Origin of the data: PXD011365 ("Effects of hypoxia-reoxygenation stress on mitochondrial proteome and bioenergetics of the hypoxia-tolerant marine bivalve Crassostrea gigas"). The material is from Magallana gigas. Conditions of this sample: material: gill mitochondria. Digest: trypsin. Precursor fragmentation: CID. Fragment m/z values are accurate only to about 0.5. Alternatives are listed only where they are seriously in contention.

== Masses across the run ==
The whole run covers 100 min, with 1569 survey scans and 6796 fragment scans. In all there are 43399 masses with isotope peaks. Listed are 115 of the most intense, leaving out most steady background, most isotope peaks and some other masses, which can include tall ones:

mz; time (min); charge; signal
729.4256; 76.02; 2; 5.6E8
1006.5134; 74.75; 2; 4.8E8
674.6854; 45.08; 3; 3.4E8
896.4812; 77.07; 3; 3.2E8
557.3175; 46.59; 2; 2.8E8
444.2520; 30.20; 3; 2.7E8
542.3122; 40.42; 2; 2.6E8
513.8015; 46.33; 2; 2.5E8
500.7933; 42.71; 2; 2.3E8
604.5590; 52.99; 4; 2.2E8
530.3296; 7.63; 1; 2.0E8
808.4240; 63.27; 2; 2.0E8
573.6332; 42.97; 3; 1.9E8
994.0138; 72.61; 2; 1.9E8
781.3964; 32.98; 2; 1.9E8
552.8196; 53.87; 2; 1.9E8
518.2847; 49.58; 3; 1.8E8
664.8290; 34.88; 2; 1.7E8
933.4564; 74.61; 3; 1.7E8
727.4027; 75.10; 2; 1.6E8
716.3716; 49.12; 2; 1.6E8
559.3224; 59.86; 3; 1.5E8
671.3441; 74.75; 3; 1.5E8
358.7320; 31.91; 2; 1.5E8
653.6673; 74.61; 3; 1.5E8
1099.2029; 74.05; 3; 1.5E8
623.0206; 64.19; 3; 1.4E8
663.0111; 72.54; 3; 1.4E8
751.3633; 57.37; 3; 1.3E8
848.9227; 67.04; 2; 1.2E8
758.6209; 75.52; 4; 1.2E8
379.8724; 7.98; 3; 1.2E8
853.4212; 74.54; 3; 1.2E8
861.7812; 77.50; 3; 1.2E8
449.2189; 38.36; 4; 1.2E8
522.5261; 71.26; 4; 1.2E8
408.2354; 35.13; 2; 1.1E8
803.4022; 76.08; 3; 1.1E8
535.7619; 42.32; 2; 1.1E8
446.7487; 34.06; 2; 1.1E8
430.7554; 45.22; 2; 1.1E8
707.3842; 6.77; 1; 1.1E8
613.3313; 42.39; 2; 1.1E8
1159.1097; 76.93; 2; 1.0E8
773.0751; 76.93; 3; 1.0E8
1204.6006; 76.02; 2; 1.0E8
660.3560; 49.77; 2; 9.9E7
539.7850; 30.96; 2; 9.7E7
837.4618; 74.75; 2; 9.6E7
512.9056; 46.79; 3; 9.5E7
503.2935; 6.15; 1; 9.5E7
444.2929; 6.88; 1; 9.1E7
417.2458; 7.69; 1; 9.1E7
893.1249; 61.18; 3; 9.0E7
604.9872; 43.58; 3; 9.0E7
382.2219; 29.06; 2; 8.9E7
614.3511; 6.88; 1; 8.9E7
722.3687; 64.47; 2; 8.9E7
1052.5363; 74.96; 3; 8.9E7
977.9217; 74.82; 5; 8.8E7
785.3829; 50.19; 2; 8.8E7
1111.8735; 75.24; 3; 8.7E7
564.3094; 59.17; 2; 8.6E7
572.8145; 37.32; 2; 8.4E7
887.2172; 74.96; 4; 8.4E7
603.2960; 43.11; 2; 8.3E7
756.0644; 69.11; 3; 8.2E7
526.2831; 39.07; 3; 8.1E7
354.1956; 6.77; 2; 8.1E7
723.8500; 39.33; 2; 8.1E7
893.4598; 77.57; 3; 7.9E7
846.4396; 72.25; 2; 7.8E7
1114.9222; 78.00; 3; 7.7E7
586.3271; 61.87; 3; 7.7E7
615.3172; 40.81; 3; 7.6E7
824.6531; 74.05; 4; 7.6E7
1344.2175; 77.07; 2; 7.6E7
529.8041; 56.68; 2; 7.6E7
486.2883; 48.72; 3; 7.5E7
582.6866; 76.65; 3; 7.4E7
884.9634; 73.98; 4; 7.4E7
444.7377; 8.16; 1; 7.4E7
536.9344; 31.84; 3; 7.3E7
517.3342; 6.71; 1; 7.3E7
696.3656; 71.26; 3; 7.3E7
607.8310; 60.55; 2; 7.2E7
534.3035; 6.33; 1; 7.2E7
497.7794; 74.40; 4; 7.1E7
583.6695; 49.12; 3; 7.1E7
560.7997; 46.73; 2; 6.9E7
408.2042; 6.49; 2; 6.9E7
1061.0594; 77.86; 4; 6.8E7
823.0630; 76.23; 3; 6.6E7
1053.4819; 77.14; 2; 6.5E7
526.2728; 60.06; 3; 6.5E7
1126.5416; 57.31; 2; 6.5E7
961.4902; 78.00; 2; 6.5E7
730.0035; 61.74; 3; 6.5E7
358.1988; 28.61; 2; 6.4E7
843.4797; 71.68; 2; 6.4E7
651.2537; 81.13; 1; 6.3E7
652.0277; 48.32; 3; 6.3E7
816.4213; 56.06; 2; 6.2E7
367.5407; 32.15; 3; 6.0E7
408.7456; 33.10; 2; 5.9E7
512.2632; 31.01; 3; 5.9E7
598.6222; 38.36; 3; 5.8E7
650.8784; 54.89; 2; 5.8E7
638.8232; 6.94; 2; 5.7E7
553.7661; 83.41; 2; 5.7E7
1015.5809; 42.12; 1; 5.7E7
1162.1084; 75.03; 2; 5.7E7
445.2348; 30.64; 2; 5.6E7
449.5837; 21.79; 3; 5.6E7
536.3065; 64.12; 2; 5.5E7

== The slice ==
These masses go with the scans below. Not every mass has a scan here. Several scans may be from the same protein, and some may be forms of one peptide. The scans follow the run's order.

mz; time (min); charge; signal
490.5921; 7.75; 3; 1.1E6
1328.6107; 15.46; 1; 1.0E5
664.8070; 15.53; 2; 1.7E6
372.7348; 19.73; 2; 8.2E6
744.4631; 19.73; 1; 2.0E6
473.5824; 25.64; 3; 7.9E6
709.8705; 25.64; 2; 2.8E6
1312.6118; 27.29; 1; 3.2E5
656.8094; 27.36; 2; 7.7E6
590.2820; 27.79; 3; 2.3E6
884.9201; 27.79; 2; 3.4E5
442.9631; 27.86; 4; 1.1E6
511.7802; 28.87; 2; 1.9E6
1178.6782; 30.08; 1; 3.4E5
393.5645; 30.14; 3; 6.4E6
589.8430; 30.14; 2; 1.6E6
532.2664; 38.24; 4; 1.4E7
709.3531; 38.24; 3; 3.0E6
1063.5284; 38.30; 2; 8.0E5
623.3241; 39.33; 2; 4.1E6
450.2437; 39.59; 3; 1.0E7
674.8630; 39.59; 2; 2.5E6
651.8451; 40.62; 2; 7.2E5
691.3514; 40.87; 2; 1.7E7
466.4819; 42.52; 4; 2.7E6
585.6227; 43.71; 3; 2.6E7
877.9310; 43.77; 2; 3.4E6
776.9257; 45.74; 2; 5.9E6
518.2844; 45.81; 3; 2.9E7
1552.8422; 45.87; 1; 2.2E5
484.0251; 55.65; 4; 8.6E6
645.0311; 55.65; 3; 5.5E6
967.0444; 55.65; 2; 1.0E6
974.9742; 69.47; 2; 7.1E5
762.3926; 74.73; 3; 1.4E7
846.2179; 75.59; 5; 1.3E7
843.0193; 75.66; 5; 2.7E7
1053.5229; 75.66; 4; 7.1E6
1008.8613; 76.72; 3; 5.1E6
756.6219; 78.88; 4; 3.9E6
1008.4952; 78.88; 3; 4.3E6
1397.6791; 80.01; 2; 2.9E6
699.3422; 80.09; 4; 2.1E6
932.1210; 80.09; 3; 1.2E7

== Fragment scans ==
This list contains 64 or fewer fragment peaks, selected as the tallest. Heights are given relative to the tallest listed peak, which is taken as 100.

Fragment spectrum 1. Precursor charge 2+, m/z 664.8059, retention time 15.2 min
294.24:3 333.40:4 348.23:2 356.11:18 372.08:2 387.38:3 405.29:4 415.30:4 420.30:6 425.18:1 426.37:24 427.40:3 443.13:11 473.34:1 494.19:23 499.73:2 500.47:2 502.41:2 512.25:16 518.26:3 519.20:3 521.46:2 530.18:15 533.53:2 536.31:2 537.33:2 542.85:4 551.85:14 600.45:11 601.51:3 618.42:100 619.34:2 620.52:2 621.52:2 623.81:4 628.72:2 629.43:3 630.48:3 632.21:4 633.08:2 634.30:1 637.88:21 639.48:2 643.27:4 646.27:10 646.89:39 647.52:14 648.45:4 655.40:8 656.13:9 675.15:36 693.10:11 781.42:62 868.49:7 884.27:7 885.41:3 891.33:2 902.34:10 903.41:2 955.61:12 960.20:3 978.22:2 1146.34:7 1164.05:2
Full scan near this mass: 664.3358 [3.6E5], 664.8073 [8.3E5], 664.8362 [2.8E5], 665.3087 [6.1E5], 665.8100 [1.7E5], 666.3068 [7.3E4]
Top hit: EPM(ox)SSYPTSSVK (very high, 99%)
From: Dihydrolipoyllysine-residue succinyltransferase component of 2-oxoglutarate dehydrogenase complex, mitochondrial (A0A8W8I7C5, Magallana gigas)
Peak annotations: 333.40 (y3) | 356.11 (b3-H2O) | 420.30 (y4) | 443.13 (b4-H2O) | 530.18 (b5-H2O) | 551.85 (y10^2+) | 600.45 (y11^2+ or y6-H2O) | 618.42 (y6) | 619.34 (y6 M+1) | 656.13 (prec-H2O^2+) | 781.42 (y7) | 868.49 (y8) | 891.33 (b8-H2O) | 955.61 (y9)

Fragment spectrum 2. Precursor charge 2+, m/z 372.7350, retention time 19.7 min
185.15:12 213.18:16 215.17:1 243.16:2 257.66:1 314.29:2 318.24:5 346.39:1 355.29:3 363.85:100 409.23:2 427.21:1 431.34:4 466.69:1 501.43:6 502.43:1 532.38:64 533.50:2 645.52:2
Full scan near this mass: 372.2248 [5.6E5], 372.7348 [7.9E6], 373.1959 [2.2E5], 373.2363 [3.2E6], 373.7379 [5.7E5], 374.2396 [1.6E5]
Top hit: VLTLGNK (very high, 98%)
From: Cytochrome b-c1 complex subunit 2, mitochondrial (A0A8W8MH45, Magallana gigas)
Peak annotations: 185.15 (a2) | 213.18 (b2) | 243.16 (y2-H2O) | 314.29 (b3) | 318.24 (y3) | 363.85 (prec-H2O^2+) | 409.23 (b4-H2O) | 431.34 (y4) | 532.38 (y5) | 533.50 (y5 M+1) | 645.52 (y6)

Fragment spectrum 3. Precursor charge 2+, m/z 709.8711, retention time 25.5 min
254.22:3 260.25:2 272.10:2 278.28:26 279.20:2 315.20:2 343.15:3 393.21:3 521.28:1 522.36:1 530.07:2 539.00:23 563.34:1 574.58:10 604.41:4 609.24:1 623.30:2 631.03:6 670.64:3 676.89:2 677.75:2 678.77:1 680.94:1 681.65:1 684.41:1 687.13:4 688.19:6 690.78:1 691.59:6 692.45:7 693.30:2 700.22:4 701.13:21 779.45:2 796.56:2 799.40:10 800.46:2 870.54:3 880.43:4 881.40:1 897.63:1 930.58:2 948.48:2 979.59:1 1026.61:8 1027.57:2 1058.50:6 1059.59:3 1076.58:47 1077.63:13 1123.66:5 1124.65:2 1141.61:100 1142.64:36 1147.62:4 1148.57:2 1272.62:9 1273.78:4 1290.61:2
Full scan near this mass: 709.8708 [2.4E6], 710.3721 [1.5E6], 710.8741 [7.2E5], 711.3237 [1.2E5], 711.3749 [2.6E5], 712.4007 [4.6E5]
Top hit: GTLAPVTRTEDMK (very high, 99%)
From: Cytochrome b-c1 complex subunit 2, mitochondrial (A0A8W8MH45, Magallana gigas)
Peak annotations: 254.22 (b3-H2O) | 278.28 (y2) | 343.15 (b4) | 393.21 (y3) | 539.00 (y9^2+) | 574.58 (y10^2+) | 623.30 (y5) | 631.03 (y11^2+) | 701.13 (prec-H2O^2+) | 1026.61 (b10) | 1027.57 (b10 M+1) | 1058.50 (y9-H2O) | 1076.58 (y9) | 1077.63 (y9 M+1) | 1123.66 (b11-H2O) | 1141.61 (b11) | 1142.64 (b11 M+1) | 1147.62 (y10) | 1148.57 (y10 M+1) | 1272.62 (b12) | 1273.78 (b12 M+1)

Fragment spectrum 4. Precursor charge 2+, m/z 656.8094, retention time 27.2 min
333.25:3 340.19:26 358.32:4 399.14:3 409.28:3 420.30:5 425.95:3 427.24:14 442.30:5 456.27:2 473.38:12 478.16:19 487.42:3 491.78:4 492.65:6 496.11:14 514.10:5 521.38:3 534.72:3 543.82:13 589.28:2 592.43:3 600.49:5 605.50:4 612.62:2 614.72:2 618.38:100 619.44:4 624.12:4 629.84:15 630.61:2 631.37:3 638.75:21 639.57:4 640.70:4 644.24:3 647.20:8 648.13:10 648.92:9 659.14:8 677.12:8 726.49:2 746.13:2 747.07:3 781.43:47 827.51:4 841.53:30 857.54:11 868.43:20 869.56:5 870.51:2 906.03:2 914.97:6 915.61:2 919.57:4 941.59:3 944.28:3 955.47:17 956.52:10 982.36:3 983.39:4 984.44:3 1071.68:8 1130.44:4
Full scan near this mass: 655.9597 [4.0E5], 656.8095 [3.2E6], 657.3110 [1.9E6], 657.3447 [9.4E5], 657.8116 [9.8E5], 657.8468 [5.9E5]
Against scan 1, this peptide measures about 15.99 Da lighter. Recurring here: that scan's y3, y4, y6, y7, y8 and y9. Shifted by that mass, divided by the ion's charge: scan 1's y10^2+ to 543.82.
Top hit: EPMSSYPTSSVK (very high, 99%)
From: Dihydrolipoyllysine-residue succinyltransferase component of 2-oxoglutarate dehydrogenase complex, mitochondrial (A0A8W8I7C5, Magallana gigas)
Peak annotations: 333.25 (y3) | 340.19 (b3-H2O) | 420.30 (y4) | 427.24 (b4-H2O) | 478.16 (y9^2+) | 521.38 (y5) | 543.82 (y10^2+) | 618.38 (y6) | 619.44 (y6 M+1) | 648.13 (prec-H2O^2+) | 781.43 (y7) | 868.43 (y8) | 869.56 (y8 M+1) | 955.47 (y9) | 956.52 (y9 M+1)

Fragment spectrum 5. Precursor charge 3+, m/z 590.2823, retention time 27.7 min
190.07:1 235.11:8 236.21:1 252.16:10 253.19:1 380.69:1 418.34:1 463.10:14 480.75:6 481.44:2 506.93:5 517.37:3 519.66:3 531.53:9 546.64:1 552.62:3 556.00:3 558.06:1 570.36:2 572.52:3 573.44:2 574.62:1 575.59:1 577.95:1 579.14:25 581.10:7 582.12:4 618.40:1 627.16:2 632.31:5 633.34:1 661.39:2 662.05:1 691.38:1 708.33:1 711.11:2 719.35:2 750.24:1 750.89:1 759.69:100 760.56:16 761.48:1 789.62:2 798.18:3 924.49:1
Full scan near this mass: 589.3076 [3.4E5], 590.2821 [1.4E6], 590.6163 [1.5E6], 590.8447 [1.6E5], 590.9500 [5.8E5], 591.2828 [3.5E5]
Top hit: NHPVMETAEKDVQDR (very high, 99%)
From: Apoptosis-inducing factor 1, mitochondrial (CGI_10005410, K1QYF5, Magallana gigas)
Peak annotations: 235.11 (b2-NH3) | 252.16 (b2) | 480.75 (y8^2+) | 506.93 (y13^3+) | 517.37 (y4) | 531.53 (y9^2+) | 552.62 (y14^3+) | 579.14 (b5) | 627.16 (b11^2+) | 632.31 (y5) | 633.34 (y5 M+1) | 711.11 (y12^2+) | 759.69 (y13^2+) | 798.18 (b14^2+)

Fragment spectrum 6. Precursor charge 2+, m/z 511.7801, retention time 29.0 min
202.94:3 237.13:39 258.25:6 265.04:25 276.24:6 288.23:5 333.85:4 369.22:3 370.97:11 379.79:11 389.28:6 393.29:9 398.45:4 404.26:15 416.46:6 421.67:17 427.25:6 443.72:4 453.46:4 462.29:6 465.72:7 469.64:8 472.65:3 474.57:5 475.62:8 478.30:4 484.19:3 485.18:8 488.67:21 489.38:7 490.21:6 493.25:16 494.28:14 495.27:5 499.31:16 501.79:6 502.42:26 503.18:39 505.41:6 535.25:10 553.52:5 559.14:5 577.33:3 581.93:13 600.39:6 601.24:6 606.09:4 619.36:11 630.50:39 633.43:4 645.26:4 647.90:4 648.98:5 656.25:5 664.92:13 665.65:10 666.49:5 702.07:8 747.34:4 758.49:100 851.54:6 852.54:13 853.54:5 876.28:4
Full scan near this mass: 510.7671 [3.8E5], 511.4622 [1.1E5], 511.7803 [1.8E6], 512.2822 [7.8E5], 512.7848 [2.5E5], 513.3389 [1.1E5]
Top hit: TYQIIQEK (high, 90%)
From: Apoptosis-inducing factor 1, mitochondrial (CGI_10005410, K1QYF5, Magallana gigas)
Peak annotations: 237.13 (a2) | 258.25 (y2-H2O) | 265.04 (b2) | 276.24 (y2) | 370.97 (y6-H2O^2+) | 379.79 (y6^2+) | 393.29 (b3) | 404.26 (y3) | 478.30 (a4) | 499.31 (y4-H2O) | 503.18 (prec-H2O^2+) | 619.36 (b5) | 630.50 (y5) | 758.49 (y6)

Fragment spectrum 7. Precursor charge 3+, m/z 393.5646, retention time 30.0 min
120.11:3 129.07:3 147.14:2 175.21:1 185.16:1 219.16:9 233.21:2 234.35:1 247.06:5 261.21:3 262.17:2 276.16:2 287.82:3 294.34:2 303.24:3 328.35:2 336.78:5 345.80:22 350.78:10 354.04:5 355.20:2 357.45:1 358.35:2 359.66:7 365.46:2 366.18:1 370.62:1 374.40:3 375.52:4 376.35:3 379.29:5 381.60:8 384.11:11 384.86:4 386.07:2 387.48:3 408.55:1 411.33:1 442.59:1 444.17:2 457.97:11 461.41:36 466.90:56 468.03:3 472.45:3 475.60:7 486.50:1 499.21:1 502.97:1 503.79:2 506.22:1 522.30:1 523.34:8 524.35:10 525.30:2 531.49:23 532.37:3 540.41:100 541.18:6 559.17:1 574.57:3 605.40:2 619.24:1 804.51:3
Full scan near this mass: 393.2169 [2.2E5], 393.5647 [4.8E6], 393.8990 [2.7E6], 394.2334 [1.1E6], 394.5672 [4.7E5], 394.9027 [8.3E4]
Top hit: VFKETLSNIK (very high, 99%)
From: a variant or close relative of Cytochrome b-c1 complex subunit 2, mitochondrial (A0A8W8MH45, Magallana gigas)
Peak annotations: 120.11 (immonium F) | 219.16 (a2) | 287.82 (y5^2+) | 303.24 (b5^2+) | 350.78 (b6-H2O^2+) | 374.40 (y3) | 375.52 (b3) | 457.97 (y8-H2O^2+) | 461.41 (y4) | 466.90 (y8^2+) | 531.49 (y9-H2O^2+) | 540.41 (y9^2+) | 574.57 (y5) | 605.40 (b5) | 804.51 (y7)

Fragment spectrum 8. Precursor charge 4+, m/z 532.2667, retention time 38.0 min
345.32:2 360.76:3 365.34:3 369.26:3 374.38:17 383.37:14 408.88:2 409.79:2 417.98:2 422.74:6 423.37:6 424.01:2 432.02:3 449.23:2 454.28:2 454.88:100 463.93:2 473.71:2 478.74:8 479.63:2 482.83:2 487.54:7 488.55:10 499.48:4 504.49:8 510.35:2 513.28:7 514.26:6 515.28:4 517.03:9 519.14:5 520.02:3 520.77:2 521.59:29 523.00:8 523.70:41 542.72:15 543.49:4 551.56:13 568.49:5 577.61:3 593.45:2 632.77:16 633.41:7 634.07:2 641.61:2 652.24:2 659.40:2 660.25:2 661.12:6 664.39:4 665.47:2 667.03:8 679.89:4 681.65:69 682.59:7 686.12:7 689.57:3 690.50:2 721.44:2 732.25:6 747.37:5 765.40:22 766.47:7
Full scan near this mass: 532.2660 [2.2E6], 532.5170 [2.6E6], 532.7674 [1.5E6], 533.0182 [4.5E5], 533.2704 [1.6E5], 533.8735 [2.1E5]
Top hit: AGSRYETPYQQGVTHYLR (very high, 99%)
From: Cytochrome b-c1 complex subunit 2, mitochondrial (A0A8W8MH45, Magallana gigas)
Peak annotations: 383.37 (b7^2+) | 454.88 (y11^3+) | 488.55 (y12^3+) | 504.49 (b9-H2O^2+) | 551.56 (y9^2+) | 664.39 (b6) | 665.47 (b6 M+1) | 681.65 (y11^2+) | 765.40 (b7) | 766.47 (b7 M+1)

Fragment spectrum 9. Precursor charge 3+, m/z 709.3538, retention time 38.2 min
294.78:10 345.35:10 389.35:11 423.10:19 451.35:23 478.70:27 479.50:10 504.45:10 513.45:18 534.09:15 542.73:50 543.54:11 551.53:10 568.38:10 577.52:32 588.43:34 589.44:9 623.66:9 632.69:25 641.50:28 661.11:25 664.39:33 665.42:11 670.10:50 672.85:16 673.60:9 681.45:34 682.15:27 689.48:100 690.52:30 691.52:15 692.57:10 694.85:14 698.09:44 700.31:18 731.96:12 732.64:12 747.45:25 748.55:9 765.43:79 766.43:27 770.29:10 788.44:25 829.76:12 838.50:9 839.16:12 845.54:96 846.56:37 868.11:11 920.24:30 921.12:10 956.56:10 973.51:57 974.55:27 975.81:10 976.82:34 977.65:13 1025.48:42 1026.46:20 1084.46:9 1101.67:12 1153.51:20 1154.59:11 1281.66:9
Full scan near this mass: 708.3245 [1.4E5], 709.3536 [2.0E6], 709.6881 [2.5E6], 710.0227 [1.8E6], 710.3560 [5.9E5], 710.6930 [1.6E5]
Same neutral mass as scan 8, in a different charge state and at about the same time. Shared peaks include that scan's b6, b7, y9^2+ and y11^2+.
Top hit: AGSRYETPYQQGVTHYLR (very high, 99%)
From: Cytochrome b-c1 complex subunit 2, mitochondrial (A0A8W8MH45, Magallana gigas)
Peak annotations: 294.78 (y4^2+) | 345.35 (y5^2+) | 451.35 (y3) | 504.45 (b9-H2O^2+) | 513.45 (b9^2+) | 551.53 (y9^2+) | 568.38 (b10-H2O^2+) | 577.52 (b10^2+) | 588.43 (y4) | 589.44 (y4 M+1) | 641.50 (b11^2+) | 664.39 (b6) | 665.42 (b6 M+1) | 670.10 (b12^2+) | 681.45 (y11^2+) | 689.48 (y5) | 690.52 (y5 M+1) | 731.96 (y12^2+) | 747.45 (b7-H2O) | 748.55 (b7-H2O M+1) | 765.43 (b7) | 766.43 (b7 M+1) | 788.44 (y6) | 838.50 (b15^2+) | 845.54 (y7) | 846.56 (y7 M+1) | 920.24 (b16^2+) | 973.51 (y8) | 974.55 (y8 M+1) | 976.82 (b17^2+) | 1025.48 (b9) | 1026.46 (b9 M+1) | 1101.67 (y9) | 1153.51 (b10) | 1154.59 (b10 M+1) | 1281.66 (b11)

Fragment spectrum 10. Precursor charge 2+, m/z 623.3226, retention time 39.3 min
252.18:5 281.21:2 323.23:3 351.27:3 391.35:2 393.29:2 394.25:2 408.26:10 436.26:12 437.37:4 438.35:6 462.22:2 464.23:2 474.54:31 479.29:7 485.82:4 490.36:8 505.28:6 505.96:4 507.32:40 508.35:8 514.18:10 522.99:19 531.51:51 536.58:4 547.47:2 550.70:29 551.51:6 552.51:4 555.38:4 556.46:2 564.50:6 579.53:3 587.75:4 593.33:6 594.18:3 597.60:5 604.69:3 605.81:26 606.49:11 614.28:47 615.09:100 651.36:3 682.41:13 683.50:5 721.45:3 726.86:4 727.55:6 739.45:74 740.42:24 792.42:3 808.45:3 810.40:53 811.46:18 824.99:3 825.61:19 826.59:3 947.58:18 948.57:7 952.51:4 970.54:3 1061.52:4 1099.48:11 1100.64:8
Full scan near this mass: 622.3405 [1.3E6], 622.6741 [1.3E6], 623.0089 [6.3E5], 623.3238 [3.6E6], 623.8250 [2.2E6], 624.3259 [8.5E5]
Top hit: ALNHAGPFSGFK (very high, 99%)
From: Cytochrome b-c1 complex subunit 2, mitochondrial (A0A8W8MH45, Magallana gigas)
Peak annotations: 281.21 (b3-H2O) | 351.27 (y3) | 408.26 (a4) | 436.26 (b4) | 437.37 (b4 M+1) | 438.35 (y4) | 474.54 (y9^2+) | 479.29 (a5) | 490.36 (b5-NH3) | 507.32 (b5) | 508.35 (b5 M+1) | 531.51 (y10^2+) | 614.28 (prec-H2O^2+) | 682.41 (y6) | 683.50 (y6 M+1) | 721.45 (y7-H2O) | 739.45 (y7) | 740.42 (y7 M+1) | 792.42 (y8-H2O) | 808.45 (b8) | 810.40 (y8) | 811.46 (y8 M+1) | 947.58 (y9) | 948.57 (y9 M+1) | 952.51 (b10) | 1061.52 (y10) | 1099.48 (b11) | 1100.64 (b11 M+1)

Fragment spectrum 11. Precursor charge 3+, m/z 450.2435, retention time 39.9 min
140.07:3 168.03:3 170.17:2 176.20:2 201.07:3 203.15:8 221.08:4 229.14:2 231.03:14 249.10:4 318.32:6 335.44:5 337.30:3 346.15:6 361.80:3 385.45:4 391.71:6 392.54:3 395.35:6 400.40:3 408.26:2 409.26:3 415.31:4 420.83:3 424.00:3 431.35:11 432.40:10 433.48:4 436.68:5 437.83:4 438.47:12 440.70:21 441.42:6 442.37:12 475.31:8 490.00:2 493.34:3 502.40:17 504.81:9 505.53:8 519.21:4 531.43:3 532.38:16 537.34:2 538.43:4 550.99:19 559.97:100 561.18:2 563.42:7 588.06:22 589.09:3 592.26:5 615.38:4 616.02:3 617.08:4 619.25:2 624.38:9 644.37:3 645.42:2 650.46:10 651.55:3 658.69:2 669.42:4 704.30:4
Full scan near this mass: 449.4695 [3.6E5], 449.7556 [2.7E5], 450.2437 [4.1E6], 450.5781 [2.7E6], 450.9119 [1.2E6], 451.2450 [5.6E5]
Top hit: TEDMKVLTLGNK (very high, 99%)
From: Cytochrome b-c1 complex subunit 2, mitochondrial (A0A8W8MH45, Magallana gigas)
Peak annotations: 203.15 (a2) | 231.03 (b2) | 346.15 (b3) | 431.35 (y4) | 502.40 (y9^2+) | 532.38 (y5) | 550.99 (y10-H2O^2+) | 559.97 (y10^2+) | 624.38 (y11^2+) | 704.30 (b6)

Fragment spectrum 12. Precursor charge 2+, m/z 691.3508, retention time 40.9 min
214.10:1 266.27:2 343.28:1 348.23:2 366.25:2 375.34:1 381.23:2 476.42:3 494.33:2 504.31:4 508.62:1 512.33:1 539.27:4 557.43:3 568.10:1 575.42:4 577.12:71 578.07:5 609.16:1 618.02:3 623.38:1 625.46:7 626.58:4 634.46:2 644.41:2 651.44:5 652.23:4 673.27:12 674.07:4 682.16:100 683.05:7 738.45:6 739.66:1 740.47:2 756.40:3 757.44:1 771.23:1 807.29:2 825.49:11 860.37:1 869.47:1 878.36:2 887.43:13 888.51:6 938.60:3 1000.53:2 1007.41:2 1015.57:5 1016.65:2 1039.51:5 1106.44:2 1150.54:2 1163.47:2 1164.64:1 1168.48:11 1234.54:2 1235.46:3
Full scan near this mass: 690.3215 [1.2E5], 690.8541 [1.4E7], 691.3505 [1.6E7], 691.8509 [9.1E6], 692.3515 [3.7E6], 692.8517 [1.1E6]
Top hit: NVETLSYAEVEK (very high, 99%)
From: Dihydrolipoyllysine-residue succinyltransferase component of 2-oxoglutarate dehydrogenase complex, mitochondrial (A0A8W8I7C5, Magallana gigas)
Peak annotations: 375.34 (y3) | 504.31 (y4) | 539.27 (b5-H2O) | 575.42 (y5) | 625.46 (y11-H2O^2+) | 644.41 (b6) | 682.16 (prec-H2O^2+) | 738.45 (y6) | 825.49 (y7) | 878.36 (b8) | 938.60 (y8) | 1007.41 (b9) | 1039.51 (y9) | 1150.54 (y10-H2O) | 1168.48 (y10)

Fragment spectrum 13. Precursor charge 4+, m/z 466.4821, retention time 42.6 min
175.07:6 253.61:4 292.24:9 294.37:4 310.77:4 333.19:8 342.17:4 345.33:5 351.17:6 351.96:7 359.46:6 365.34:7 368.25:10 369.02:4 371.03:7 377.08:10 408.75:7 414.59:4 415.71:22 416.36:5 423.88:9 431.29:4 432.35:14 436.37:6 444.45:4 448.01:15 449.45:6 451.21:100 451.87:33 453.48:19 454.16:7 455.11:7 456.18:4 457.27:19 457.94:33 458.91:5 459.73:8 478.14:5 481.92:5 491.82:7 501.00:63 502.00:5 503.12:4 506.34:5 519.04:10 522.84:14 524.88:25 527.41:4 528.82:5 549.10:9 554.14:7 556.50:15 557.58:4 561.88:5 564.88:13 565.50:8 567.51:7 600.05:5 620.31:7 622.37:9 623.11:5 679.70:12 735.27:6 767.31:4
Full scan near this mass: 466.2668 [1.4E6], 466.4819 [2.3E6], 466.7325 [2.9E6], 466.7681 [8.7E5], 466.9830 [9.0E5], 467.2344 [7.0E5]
Top hit: YKVN(deam)NDQVAFEELHR (moderate, 75%); alternatively YKVNN(deam)DQVAFEELHR (very low, 20%)
The doubt is over which residue is modified.
From: Cytochrome b-c1 complex subunit 2, mitochondrial (A0A8W8MH45, Magallana gigas)
Peak annotations, taking the likeliest candidate: 175.07 (y1) | 292.24 (b2) | 368.25 (b6^2+) | 377.08 (y9^3+) | 432.35 (b7^2+) | 451.21 (y7^2+) | 453.48 (y11^3+) | 501.00 (y8^2+) | 506.34 (b4) | 524.88 (y13^3+) | 564.88 (y9^2+) | 620.31 (b5) | 622.37 (y10^2+) | 679.70 (y11^2+) | 735.27 (b6)

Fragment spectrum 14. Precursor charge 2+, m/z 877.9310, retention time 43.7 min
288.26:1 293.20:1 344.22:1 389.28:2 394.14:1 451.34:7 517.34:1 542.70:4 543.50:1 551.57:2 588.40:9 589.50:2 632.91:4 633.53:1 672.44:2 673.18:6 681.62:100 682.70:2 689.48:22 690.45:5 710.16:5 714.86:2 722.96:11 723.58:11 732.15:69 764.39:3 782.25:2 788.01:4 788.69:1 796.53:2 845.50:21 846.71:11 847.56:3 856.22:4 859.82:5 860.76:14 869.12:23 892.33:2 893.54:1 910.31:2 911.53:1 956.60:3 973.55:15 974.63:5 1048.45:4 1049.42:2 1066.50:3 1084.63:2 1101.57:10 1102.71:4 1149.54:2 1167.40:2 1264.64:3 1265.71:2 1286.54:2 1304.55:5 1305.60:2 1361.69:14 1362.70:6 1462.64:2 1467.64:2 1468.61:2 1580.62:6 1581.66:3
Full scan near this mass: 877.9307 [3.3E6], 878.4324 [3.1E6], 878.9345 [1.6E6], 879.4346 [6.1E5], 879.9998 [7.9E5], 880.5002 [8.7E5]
Against scan 8, the neutral mass is about 371.19 Da lighter. Recurring here: scan 8's y9^2+ and y11^2+. Shifted by that mass: that scan's b7 to 394.14 (b3 here).
Top hit: YETPYQQGVTHYLR (very high, 99%)
From: Cytochrome b-c1 complex subunit 2, mitochondrial (A0A8W8MH45, Magallana gigas)
Peak annotations: 288.26 (y2) | 394.14 (b3) | 451.34 (y3) | 551.57 (y9^2+) | 588.40 (y4) | 589.50 (y4 M+1) | 632.91 (y10^2+) | 681.62 (y11^2+) | 689.48 (y5) | 690.45 (y5 M+1) | 722.96 (y12-H2O^2+) | 732.15 (y12^2+) | 764.39 (b6-H2O) | 782.25 (b6) | 845.50 (y7) | 869.12 (prec-H2O^2+) | 892.33 (b7-H2O) | 910.31 (b7) | 956.60 (y8-NH3) | 973.55 (y8) | 974.63 (y8 M+1) | 1048.45 (b9-H2O) | 1066.50 (b9) | 1084.63 (y9-NH3) | 1101.57 (y9) | 1102.71 (y9 M+1) | 1149.54 (b10-H2O) | 1264.64 (y10) | 1265.71 (y10 M+1) | 1286.54 (b11-H2O) | 1304.55 (b11) | 1305.60 (b11 M+1) | 1361.69 (y11) | 1362.70 (y11 M+1) | 1467.64 (b12) | 1468.61 (b12 M+1) | 1580.62 (b13) | 1581.66 (b13 M+1)

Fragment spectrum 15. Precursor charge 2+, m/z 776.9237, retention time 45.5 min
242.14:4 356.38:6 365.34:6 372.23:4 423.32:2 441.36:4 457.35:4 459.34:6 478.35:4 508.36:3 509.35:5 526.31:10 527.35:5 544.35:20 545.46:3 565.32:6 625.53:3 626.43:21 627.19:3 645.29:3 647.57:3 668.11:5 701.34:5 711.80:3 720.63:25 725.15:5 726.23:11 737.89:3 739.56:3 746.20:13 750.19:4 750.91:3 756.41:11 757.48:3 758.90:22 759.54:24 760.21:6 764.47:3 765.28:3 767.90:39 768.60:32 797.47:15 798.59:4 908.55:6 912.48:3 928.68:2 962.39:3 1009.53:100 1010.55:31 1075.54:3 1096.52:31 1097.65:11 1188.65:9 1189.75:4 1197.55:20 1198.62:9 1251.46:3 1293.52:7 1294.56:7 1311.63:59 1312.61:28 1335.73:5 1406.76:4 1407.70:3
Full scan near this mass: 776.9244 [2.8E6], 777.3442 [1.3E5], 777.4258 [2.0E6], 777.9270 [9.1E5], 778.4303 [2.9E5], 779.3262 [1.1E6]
Top hit: IKNTSPDATFIFAK (very high, 99%)
From: Cytochrome b-c1 complex subunit 2, mitochondrial (A0A8W8MH45, Magallana gigas)
Peak annotations: 242.14 (b2) | 356.38 (b3) | 365.34 (y3) | 457.35 (b4) | 478.35 (y4) | 526.31 (b5-H2O) | 544.35 (b5) | 545.46 (b5 M+1) | 720.63 (y13^2+) | 726.23 (y6) | 756.41 (b7) | 757.48 (b7 M+1) | 767.90 (prec-H2O^2+) | 797.47 (y7) | 798.59 (y7 M+1) | 912.48 (y8) | 1009.53 (y9) | 1010.55 (y9 M+1) | 1075.54 (b10) | 1096.52 (y10) | 1097.65 (y10 M+1) | 1188.65 (b11) | 1189.75 (b11 M+1) | 1197.55 (y11) | 1198.62 (y11 M+1) | 1294.56 (y12-NH3) | 1311.63 (y12) | 1312.61 (y12 M+1) | 1335.73 (b12) | 1406.76 (b13) | 1407.70 (b13 M+1)

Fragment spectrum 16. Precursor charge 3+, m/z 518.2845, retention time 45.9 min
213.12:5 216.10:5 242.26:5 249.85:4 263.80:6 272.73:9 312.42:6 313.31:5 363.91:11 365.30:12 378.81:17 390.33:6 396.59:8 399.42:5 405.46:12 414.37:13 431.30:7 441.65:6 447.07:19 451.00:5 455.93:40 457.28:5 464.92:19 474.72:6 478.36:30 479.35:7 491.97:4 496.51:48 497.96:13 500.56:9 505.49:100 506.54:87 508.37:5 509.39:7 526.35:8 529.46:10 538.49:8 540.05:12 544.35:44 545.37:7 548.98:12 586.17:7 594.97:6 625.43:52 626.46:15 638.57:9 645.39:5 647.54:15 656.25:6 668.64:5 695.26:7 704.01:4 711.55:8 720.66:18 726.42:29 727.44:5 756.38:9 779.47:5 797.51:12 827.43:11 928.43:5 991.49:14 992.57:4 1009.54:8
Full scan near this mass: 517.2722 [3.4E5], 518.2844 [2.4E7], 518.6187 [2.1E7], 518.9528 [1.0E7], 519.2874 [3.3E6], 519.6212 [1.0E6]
Same neutral mass as scan 15, at another charge and at about the same time. Recurring here: scan 15's b5, b7, y3, y4, y6, y7, y9 and y13^2+.
Top hit: IKNTSPDATFIFAK (very high, 99%)
From: Cytochrome b-c1 complex subunit 2, mitochondrial (A0A8W8MH45, Magallana gigas)
Peak annotations: 242.26 (b2) | 272.73 (b5^2+) | 363.91 (y6^2+) | 365.30 (y3) | 378.81 (b7^2+) | 399.42 (y7^2+) | 405.46 (b8-H2O^2+) | 414.37 (b8^2+) | 455.93 (b9-H2O^2+) | 457.28 (b4) | 464.92 (b9^2+) | 478.36 (y4) | 479.35 (y4 M+1) | 496.51 (y9-H2O^2+) | 505.49 (y9^2+) | 526.35 (b5-H2O) | 529.46 (b10-H2O^2+) | 538.49 (b10^2+) | 540.05 (y10-H2O^2+) | 544.35 (b5) | 545.37 (b5 M+1) | 548.98 (y10^2+) | 594.97 (b11^2+) | 625.43 (y5) | 626.46 (y5 M+1) | 647.54 (y12-H2O^2+) | 704.01 (b13^2+) | 720.66 (y13^2+) | 726.42 (y6) | 727.44 (y6 M+1) | 756.38 (b7) | 779.47 (y7-H2O) | 797.51 (y7) | 827.43 (b8) | 928.43 (b9) | 1009.54 (y9)

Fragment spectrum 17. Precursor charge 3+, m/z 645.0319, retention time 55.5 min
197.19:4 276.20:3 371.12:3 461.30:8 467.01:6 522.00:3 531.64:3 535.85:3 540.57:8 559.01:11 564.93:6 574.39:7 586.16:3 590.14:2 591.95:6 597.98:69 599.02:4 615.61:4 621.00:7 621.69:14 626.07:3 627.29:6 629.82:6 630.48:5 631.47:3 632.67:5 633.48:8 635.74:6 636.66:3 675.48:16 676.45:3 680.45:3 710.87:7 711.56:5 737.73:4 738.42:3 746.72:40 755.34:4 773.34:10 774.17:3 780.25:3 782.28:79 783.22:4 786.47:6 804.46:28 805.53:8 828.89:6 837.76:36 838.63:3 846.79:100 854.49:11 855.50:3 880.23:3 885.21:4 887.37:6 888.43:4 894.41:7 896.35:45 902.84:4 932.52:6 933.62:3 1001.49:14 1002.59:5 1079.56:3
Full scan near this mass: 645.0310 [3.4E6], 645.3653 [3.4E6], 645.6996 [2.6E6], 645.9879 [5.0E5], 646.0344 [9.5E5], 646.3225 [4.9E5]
Compared with scan 7, this peptide measures about 754.40 Da heavier. The peaks in common include that scan's y4, y5, y7 and y9^2+. Moved by the same mass, divided by the ion's charge: scan 7's b5^2+ to 680.45 (b13^2+ here).
Top hit: AAVEAANKVFKETLSNIK (very high, 99%)
From: a variant or close relative of Cytochrome b-c1 complex subunit 2, mitochondrial (A0A8W8MH45, Magallana gigas)
Peak annotations: 371.12 (b4) | 461.30 (y4) | 540.57 (y9^2+) | 574.39 (y5) | 597.98 (y16^3+) | 621.69 (y17^3+) | 627.29 (b7) | 629.82 (b12^2+) | 675.48 (y6) | 676.45 (y6 M+1) | 680.45 (b13^2+) | 738.42 (b8-NH3) | 746.72 (y13^2+) | 755.34 (b8) | 773.34 (y14-H2O^2+ or y14-NH3^2+) | 782.28 (y14^2+) | 786.47 (y7-H2O) | 804.46 (y7) | 805.53 (y7 M+1) | 837.76 (b16^2+) | 846.79 (y15^2+) | 854.49 (b9) | 855.50 (b9 M+1) | 896.35 (y16^2+) | 932.52 (y8) | 933.62 (y8 M+1) | 1001.49 (b10) | 1002.59 (b10 M+1) | 1079.56 (y9)

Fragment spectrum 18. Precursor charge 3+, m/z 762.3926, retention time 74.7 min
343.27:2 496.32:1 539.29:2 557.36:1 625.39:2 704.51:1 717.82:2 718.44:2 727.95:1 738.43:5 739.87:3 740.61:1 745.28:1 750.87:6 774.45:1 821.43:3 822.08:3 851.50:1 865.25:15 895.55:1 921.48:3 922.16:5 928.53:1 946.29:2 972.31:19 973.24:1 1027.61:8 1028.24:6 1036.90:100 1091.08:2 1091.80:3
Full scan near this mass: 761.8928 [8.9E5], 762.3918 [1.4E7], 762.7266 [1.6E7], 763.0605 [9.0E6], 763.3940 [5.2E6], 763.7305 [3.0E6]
Top hit: NVETLSYAEVEKAILEYGEK (very high, 99%)
From: Dihydrolipoyllysine-residue succinyltransferase component of 2-oxoglutarate dehydrogenase complex, mitochondrial (A0A8W8I7C5, Magallana gigas)
Peak annotations: 738.43 (y6) | 739.87 (y13^2+) | 821.43 (y14^2+) | 865.25 (y15^2+) | 921.48 (y16^2+) | 972.31 (y17^2+) | 1027.61 (y18-H2O^2+) | 1036.90 (y18^2+)

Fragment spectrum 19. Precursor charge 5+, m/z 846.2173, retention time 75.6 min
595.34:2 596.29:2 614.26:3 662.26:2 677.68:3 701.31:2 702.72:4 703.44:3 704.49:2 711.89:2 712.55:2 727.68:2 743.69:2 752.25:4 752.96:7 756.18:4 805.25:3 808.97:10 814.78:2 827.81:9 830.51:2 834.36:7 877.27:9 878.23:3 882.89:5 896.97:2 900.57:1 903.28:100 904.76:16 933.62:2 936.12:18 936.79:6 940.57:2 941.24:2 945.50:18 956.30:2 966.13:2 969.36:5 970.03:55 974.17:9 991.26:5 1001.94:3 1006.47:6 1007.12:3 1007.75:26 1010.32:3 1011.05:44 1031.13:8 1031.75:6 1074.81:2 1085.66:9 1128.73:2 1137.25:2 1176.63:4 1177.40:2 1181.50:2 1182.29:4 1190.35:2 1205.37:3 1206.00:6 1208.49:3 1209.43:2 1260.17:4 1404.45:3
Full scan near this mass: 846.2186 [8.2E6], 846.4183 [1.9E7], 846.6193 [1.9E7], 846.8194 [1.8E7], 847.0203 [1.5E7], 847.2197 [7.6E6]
Top hit: TSFDYSGSEYAITVPERDEVDIVDMEDIFKIPHLPAK (high, 90%)
From: a variant or close relative of Cytochrome b-c1 complex subunit 2, mitochondrial (A0A8W8MH45, Magallana gigas)
Peak annotations: 596.29 (b5-H2O) | 614.26 (b5) | 827.81 (y21^3+ or y14^2+) | 877.27 (y15^2+) | 903.28 (y8 or y23^3+) | 936.12 (y24^3+) | 956.30 (b9-H2O) | 974.17 (b9) | 1085.66 (y28^3+) | 1208.49 (b11) | 1209.43 (b11 M+1)

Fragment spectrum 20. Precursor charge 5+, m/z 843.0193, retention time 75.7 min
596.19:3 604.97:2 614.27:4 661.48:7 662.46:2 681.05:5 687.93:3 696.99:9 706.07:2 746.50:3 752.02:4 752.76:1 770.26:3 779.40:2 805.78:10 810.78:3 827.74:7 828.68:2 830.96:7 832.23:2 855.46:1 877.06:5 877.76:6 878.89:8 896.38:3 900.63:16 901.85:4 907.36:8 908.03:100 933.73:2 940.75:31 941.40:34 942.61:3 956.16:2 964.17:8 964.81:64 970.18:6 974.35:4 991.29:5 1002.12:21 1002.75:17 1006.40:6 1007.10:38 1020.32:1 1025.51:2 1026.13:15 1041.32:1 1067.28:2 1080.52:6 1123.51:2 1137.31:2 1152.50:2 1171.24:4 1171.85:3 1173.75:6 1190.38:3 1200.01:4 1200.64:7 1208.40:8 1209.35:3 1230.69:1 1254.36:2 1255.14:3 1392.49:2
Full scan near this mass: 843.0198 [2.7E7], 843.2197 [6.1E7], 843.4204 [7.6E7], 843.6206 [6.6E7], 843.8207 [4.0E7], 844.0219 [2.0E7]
Top hit: TSFDYSGSEYAIAVPEREEVDIVDMEDIFKIPHLPAK (high, 90%)
From: Cytochrome b-c1 complex subunit 2, mitochondrial (A0A8W8MH45, Magallana gigas)
Peak annotations: 596.19 (b5-H2O) | 614.27 (b5) | 696.99 (b13^2+) | 940.75 (y24^3+) | 964.17 (y25^3+) | 974.35 (b9) | 1002.12 (b18^2+ or y26^3+) | 1173.75 (b21^2+) | 1190.38 (b11-H2O) | 1208.40 (b11) | 1209.35 (b11 M+1) | 1392.49 (b13)

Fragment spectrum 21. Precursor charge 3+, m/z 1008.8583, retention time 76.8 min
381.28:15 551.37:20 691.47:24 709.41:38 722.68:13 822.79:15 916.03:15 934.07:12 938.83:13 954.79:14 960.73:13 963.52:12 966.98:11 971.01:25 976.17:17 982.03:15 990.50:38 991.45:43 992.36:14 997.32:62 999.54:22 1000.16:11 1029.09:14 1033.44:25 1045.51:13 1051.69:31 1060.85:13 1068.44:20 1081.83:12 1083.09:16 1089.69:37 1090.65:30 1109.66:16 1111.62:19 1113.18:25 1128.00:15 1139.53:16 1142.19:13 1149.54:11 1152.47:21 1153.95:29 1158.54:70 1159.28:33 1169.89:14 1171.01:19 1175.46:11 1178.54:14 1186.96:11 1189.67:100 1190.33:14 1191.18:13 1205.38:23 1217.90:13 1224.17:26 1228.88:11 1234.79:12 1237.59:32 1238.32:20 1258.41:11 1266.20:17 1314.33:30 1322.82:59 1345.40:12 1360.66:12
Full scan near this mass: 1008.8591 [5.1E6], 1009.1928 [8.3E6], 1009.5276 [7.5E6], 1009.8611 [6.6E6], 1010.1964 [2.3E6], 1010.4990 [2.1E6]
Top hit: QGVSYNNERDLLASGILQMILGTGISM(ox)K (high, 90%)
From: Cytochrome b-c1 complex subunit 2, mitochondrial (A0A8W8MH45, Magallana gigas)
Peak annotations: 381.28 (y3) | 551.37 (y5) | 709.41 (y7) | 916.03 (b17^2+) | 971.01 (b18-H2O^2+) | 1045.51 (b19^2+) | 1158.54 (b21^2+) | 1237.59 (b23^2+) | 1266.20 (b24^2+) | 1322.82 (b25^2+)

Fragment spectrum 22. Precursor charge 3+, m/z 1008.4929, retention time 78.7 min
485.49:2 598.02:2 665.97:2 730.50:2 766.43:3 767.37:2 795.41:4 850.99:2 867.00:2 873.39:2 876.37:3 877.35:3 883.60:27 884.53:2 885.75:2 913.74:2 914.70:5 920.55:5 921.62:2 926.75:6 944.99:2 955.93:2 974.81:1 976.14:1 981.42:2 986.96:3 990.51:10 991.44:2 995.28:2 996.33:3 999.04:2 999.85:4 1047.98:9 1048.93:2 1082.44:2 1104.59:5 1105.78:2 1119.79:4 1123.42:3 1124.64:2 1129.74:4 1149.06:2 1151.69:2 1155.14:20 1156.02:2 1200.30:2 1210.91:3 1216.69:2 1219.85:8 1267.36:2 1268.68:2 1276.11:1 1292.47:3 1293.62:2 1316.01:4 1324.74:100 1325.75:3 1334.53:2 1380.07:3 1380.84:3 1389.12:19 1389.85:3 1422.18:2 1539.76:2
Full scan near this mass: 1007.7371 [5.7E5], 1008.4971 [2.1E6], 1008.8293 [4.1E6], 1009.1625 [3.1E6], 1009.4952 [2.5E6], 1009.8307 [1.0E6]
Top hit: FVEPLETLDEVYEEIM(ox)DLLEDPRGR (very high, 99%)
From: Cytochrome b-c1 complex subunit 2, mitochondrial (A0A8W8MH45, Magallana gigas)
Peak annotations: 485.49 (y4) | 730.50 (y12^2+) | 876.37 (y14^2+) | 883.60 (y22^3+) | 981.42 (y16-H2O^2+) | 990.51 (y16^2+) | 1047.98 (y17^2+) | 1104.59 (y18^2+) | 1155.14 (y19^2+) | 1219.85 (y20^2+) | 1324.74 (y22^2+) | 1389.12 (y23^2+)

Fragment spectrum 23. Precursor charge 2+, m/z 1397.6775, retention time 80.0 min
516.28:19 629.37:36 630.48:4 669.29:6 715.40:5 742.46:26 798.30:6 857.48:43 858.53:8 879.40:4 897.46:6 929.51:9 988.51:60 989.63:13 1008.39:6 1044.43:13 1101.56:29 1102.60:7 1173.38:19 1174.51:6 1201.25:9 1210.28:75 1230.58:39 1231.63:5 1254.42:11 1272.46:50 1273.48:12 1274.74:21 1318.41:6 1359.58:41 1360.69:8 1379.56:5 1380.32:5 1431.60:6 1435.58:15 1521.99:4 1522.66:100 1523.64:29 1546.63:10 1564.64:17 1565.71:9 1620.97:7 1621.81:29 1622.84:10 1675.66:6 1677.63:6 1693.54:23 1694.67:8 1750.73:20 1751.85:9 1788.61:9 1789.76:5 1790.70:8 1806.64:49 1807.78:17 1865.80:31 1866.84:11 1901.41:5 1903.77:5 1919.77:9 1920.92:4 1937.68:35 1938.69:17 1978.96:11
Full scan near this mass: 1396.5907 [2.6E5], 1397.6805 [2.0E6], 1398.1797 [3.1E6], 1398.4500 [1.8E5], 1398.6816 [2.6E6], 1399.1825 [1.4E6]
Top hit: FVEPLETLDEVYEEIMDLLEDPR (very high, 99%)
From: Cytochrome b-c1 complex subunit 2, mitochondrial (A0A8W8MH45, Magallana gigas)
Peak annotations: 516.28 (y4) | 629.37 (y5) | 630.48 (y5 M+1) | 715.40 (b6) | 742.46 (y6) | 798.30 (b7-H2O) | 857.48 (y7) | 858.53 (y7 M+1) | 929.51 (b8) | 988.51 (y8) | 989.63 (y8 M+1) | 1044.43 (b9) | 1101.56 (y9) | 1102.60 (y9 M+1) | 1173.38 (b10) | 1174.51 (b10 M+1) | 1201.25 (y20-H2O^2+) | 1210.28 (y20^2+) | 1230.58 (y10) | 1231.63 (y10 M+1) | 1254.42 (b11-H2O) | 1272.46 (b11) | 1273.48 (b11 M+1) | 1274.74 (y21^2+) | 1359.58 (y11) | 1360.69 (y11 M+1) | 1435.58 (b12) | 1522.66 (y12) | 1523.64 (y12 M+1) | 1546.63 (b13-H2O) | 1564.64 (b13) | 1565.71 (b13 M+1) | 1621.81 (y13) | 1622.84 (y13 M+1) | 1675.66 (b14-H2O) | 1693.54 (b14) | 1694.67 (b14 M+1) | 1750.73 (y14) | 1751.85 (y14 M+1) | 1788.61 (b15-H2O) | 1789.76 (b15-H2O M+1) | 1806.64 (b15) | 1807.78 (b15 M+1) | 1865.80 (y15) | 1866.84 (y15 M+1) | 1919.77 (b16-H2O) | 1920.92 (b16-H2O M+1) | 1937.68 (b16) | 1938.69 (b16 M+1) | 1978.96 (y16)

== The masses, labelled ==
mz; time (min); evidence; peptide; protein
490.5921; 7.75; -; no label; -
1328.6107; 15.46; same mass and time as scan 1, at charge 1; EPM(ox)SSYPTSSVK; Dihydrolipoyllysine-residue succinyltransferase component of 2-oxoglutarate dehydrogenase complex, mitochondrial (A0A8W8I7C5)
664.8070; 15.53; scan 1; EPM(ox)SSYPTSSVK; Dihydrolipoyllysine-residue succinyltransferase component of 2-oxoglutarate dehydrogenase complex, mitochondrial (A0A8W8I7C5)
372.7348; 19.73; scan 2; VLTLGNK; Cytochrome b-c1 complex subunit 2, mitochondrial (A0A8W8MH45)
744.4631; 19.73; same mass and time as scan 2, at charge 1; VLTLGNK; Cytochrome b-c1 complex subunit 2, mitochondrial (A0A8W8MH45)
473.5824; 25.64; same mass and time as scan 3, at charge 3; GTLAPVTRTEDMK; Cytochrome b-c1 complex subunit 2, mitochondrial (A0A8W8MH45)
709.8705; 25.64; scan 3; GTLAPVTRTEDMK; Cytochrome b-c1 complex subunit 2, mitochondrial (A0A8W8MH45)
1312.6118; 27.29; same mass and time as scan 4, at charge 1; EPMSSYPTSSVK; Dihydrolipoyllysine-residue succinyltransferase component of 2-oxoglutarate dehydrogenase complex, mitochondrial (A0A8W8I7C5)
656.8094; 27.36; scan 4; EPMSSYPTSSVK; Dihydrolipoyllysine-residue succinyltransferase component of 2-oxoglutarate dehydrogenase complex, mitochondrial (A0A8W8I7C5)
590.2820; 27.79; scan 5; NHPVMETAEKDVQDR; Apoptosis-inducing factor 1, mitochondrial (K1QYF5)
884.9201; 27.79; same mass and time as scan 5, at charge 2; NHPVMETAEKDVQDR; Apoptosis-inducing factor 1, mitochondrial (K1QYF5)
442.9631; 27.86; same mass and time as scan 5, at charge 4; NHPVMETAEKDVQDR; Apoptosis-inducing factor 1, mitochondrial (K1QYF5)
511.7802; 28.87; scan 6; TYQIIQEK; Apoptosis-inducing factor 1, mitochondrial (K1QYF5)
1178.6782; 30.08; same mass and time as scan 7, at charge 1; VFKETLSNIK; a variant or close relative of Cytochrome b-c1 complex subunit 2, mitochondrial (A0A8W8MH45)
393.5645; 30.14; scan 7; VFKETLSNIK; a variant or close relative of Cytochrome b-c1 complex subunit 2, mitochondrial (A0A8W8MH45)
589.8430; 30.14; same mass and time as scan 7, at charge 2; VFKETLSNIK; a variant or close relative of Cytochrome b-c1 complex subunit 2, mitochondrial (A0A8W8MH45)
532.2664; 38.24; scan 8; AGSRYETPYQQGVTHYLR; Cytochrome b-c1 complex subunit 2, mitochondrial (A0A8W8MH45)
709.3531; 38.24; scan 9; AGSRYETPYQQGVTHYLR; Cytochrome b-c1 complex subunit 2, mitochondrial (A0A8W8MH45)
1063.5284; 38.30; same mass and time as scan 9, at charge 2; AGSRYETPYQQGVTHYLR; Cytochrome b-c1 complex subunit 2, mitochondrial (A0A8W8MH45)
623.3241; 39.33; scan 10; ALNHAGPFSGFK; Cytochrome b-c1 complex subunit 2, mitochondrial (A0A8W8MH45)
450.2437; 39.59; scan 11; TEDMKVLTLGNK; Cytochrome b-c1 complex subunit 2, mitochondrial (A0A8W8MH45)
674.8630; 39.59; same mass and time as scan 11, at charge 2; TEDMKVLTLGNK; Cytochrome b-c1 complex subunit 2, mitochondrial (A0A8W8MH45)
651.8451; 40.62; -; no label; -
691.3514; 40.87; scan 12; NVETLSYAEVEK; Dihydrolipoyllysine-residue succinyltransferase component of 2-oxoglutarate dehydrogenase complex, mitochondrial (A0A8W8I7C5)
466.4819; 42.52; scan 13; YKVN(deam)NDQVAFEELHR (site uncertain); Cytochrome b-c1 complex subunit 2, mitochondrial (A0A8W8MH45)
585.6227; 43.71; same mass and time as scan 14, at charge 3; YETPYQQGVTHYLR; Cytochrome b-c1 complex subunit 2, mitochondrial (A0A8W8MH45)
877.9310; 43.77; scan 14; YETPYQQGVTHYLR; Cytochrome b-c1 complex subunit 2, mitochondrial (A0A8W8MH45)
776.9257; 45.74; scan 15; IKNTSPDATFIFAK; Cytochrome b-c1 complex subunit 2, mitochondrial (A0A8W8MH45)
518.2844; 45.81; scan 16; IKNTSPDATFIFAK; Cytochrome b-c1 complex subunit 2, mitochondrial (A0A8W8MH45)
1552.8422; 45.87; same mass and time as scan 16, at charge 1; IKNTSPDATFIFAK; Cytochrome b-c1 complex subunit 2, mitochondrial (A0A8W8MH45)
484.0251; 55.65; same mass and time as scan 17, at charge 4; AAVEAANKVFKETLSNIK; a variant or close relative of Cytochrome b-c1 complex subunit 2, mitochondrial (A0A8W8MH45)
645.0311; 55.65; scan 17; AAVEAANKVFKETLSNIK; a variant or close relative of Cytochrome b-c1 complex subunit 2, mitochondrial (A0A8W8MH45)
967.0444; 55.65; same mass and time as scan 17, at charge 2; AAVEAANKVFKETLSNIK; a variant or close relative of Cytochrome b-c1 complex subunit 2, mitochondrial (A0A8W8MH45)
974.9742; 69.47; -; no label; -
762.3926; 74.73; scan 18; NVETLSYAEVEKAILEYGEK; Dihydrolipoyllysine-residue succinyltransferase component of 2-oxoglutarate dehydrogenase complex, mitochondrial (A0A8W8I7C5)
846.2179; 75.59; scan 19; TSFDYSGSEYAITVPERDEVDIVDMEDIFKIPHLPAK; a variant or close relative of Cytochrome b-c1 complex subunit 2, mitochondrial (A0A8W8MH45)
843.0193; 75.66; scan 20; TSFDYSGSEYAIAVPEREEVDIVDMEDIFKIPHLPAK; Cytochrome b-c1 complex subunit 2, mitochondrial (A0A8W8MH45)
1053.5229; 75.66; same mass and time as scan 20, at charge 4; TSFDYSGSEYAIAVPEREEVDIVDMEDIFKIPHLPAK; Cytochrome b-c1 complex subunit 2, mitochondrial (A0A8W8MH45)
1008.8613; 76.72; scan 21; QGVSYNNERDLLASGILQMILGTGISM(ox)K; Cytochrome b-c1 complex subunit 2, mitochondrial (A0A8W8MH45)
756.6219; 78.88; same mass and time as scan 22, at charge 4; FVEPLETLDEVYEEIM(ox)DLLEDPRGR; Cytochrome b-c1 complex subunit 2, mitochondrial (A0A8W8MH45)
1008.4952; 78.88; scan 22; FVEPLETLDEVYEEIM(ox)DLLEDPRGR; Cytochrome b-c1 complex subunit 2, mitochondrial (A0A8W8MH45)
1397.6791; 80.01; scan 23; FVEPLETLDEVYEEIMDLLEDPR; Cytochrome b-c1 complex subunit 2, mitochondrial (A0A8W8MH45)
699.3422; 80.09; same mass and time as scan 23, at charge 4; FVEPLETLDEVYEEIMDLLEDPR; Cytochrome b-c1 complex subunit 2, mitochondrial (A0A8W8MH45)
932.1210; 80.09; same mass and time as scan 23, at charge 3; FVEPLETLDEVYEEIMDLLEDPR; Cytochrome b-c1 complex subunit 2, mitochondrial (A0A8W8MH45)

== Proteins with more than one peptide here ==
- Scans 1, 4, 12 and 18: 3 peptides of Dihydrolipoyllysine-residue succinyltransferase component of 2-oxoglutarate dehydrogenase complex, mitochondrial (A0A8W8I7C5, Magallana gigas). These scans cover residues 236-247 and 373-392 of its 492 residues.
- Scans 2, 3, 7, 8, 9, 10, 11, 13, 14, 15, 16, 17, 19, 20, 21, 22 and 23: 15 peptides of Cytochrome b-c1 complex subunit 2, mitochondrial (A0A8W8MH45, Magallana gigas) or of its close relatives.
- Scans 5 and 6: 2 peptides of Apoptosis-inducing factor 1, mitochondrial (CGI_10005410, K1QYF5, Magallana gigas). These scans cover residues 204-218 and 264-271 of its 543 residues.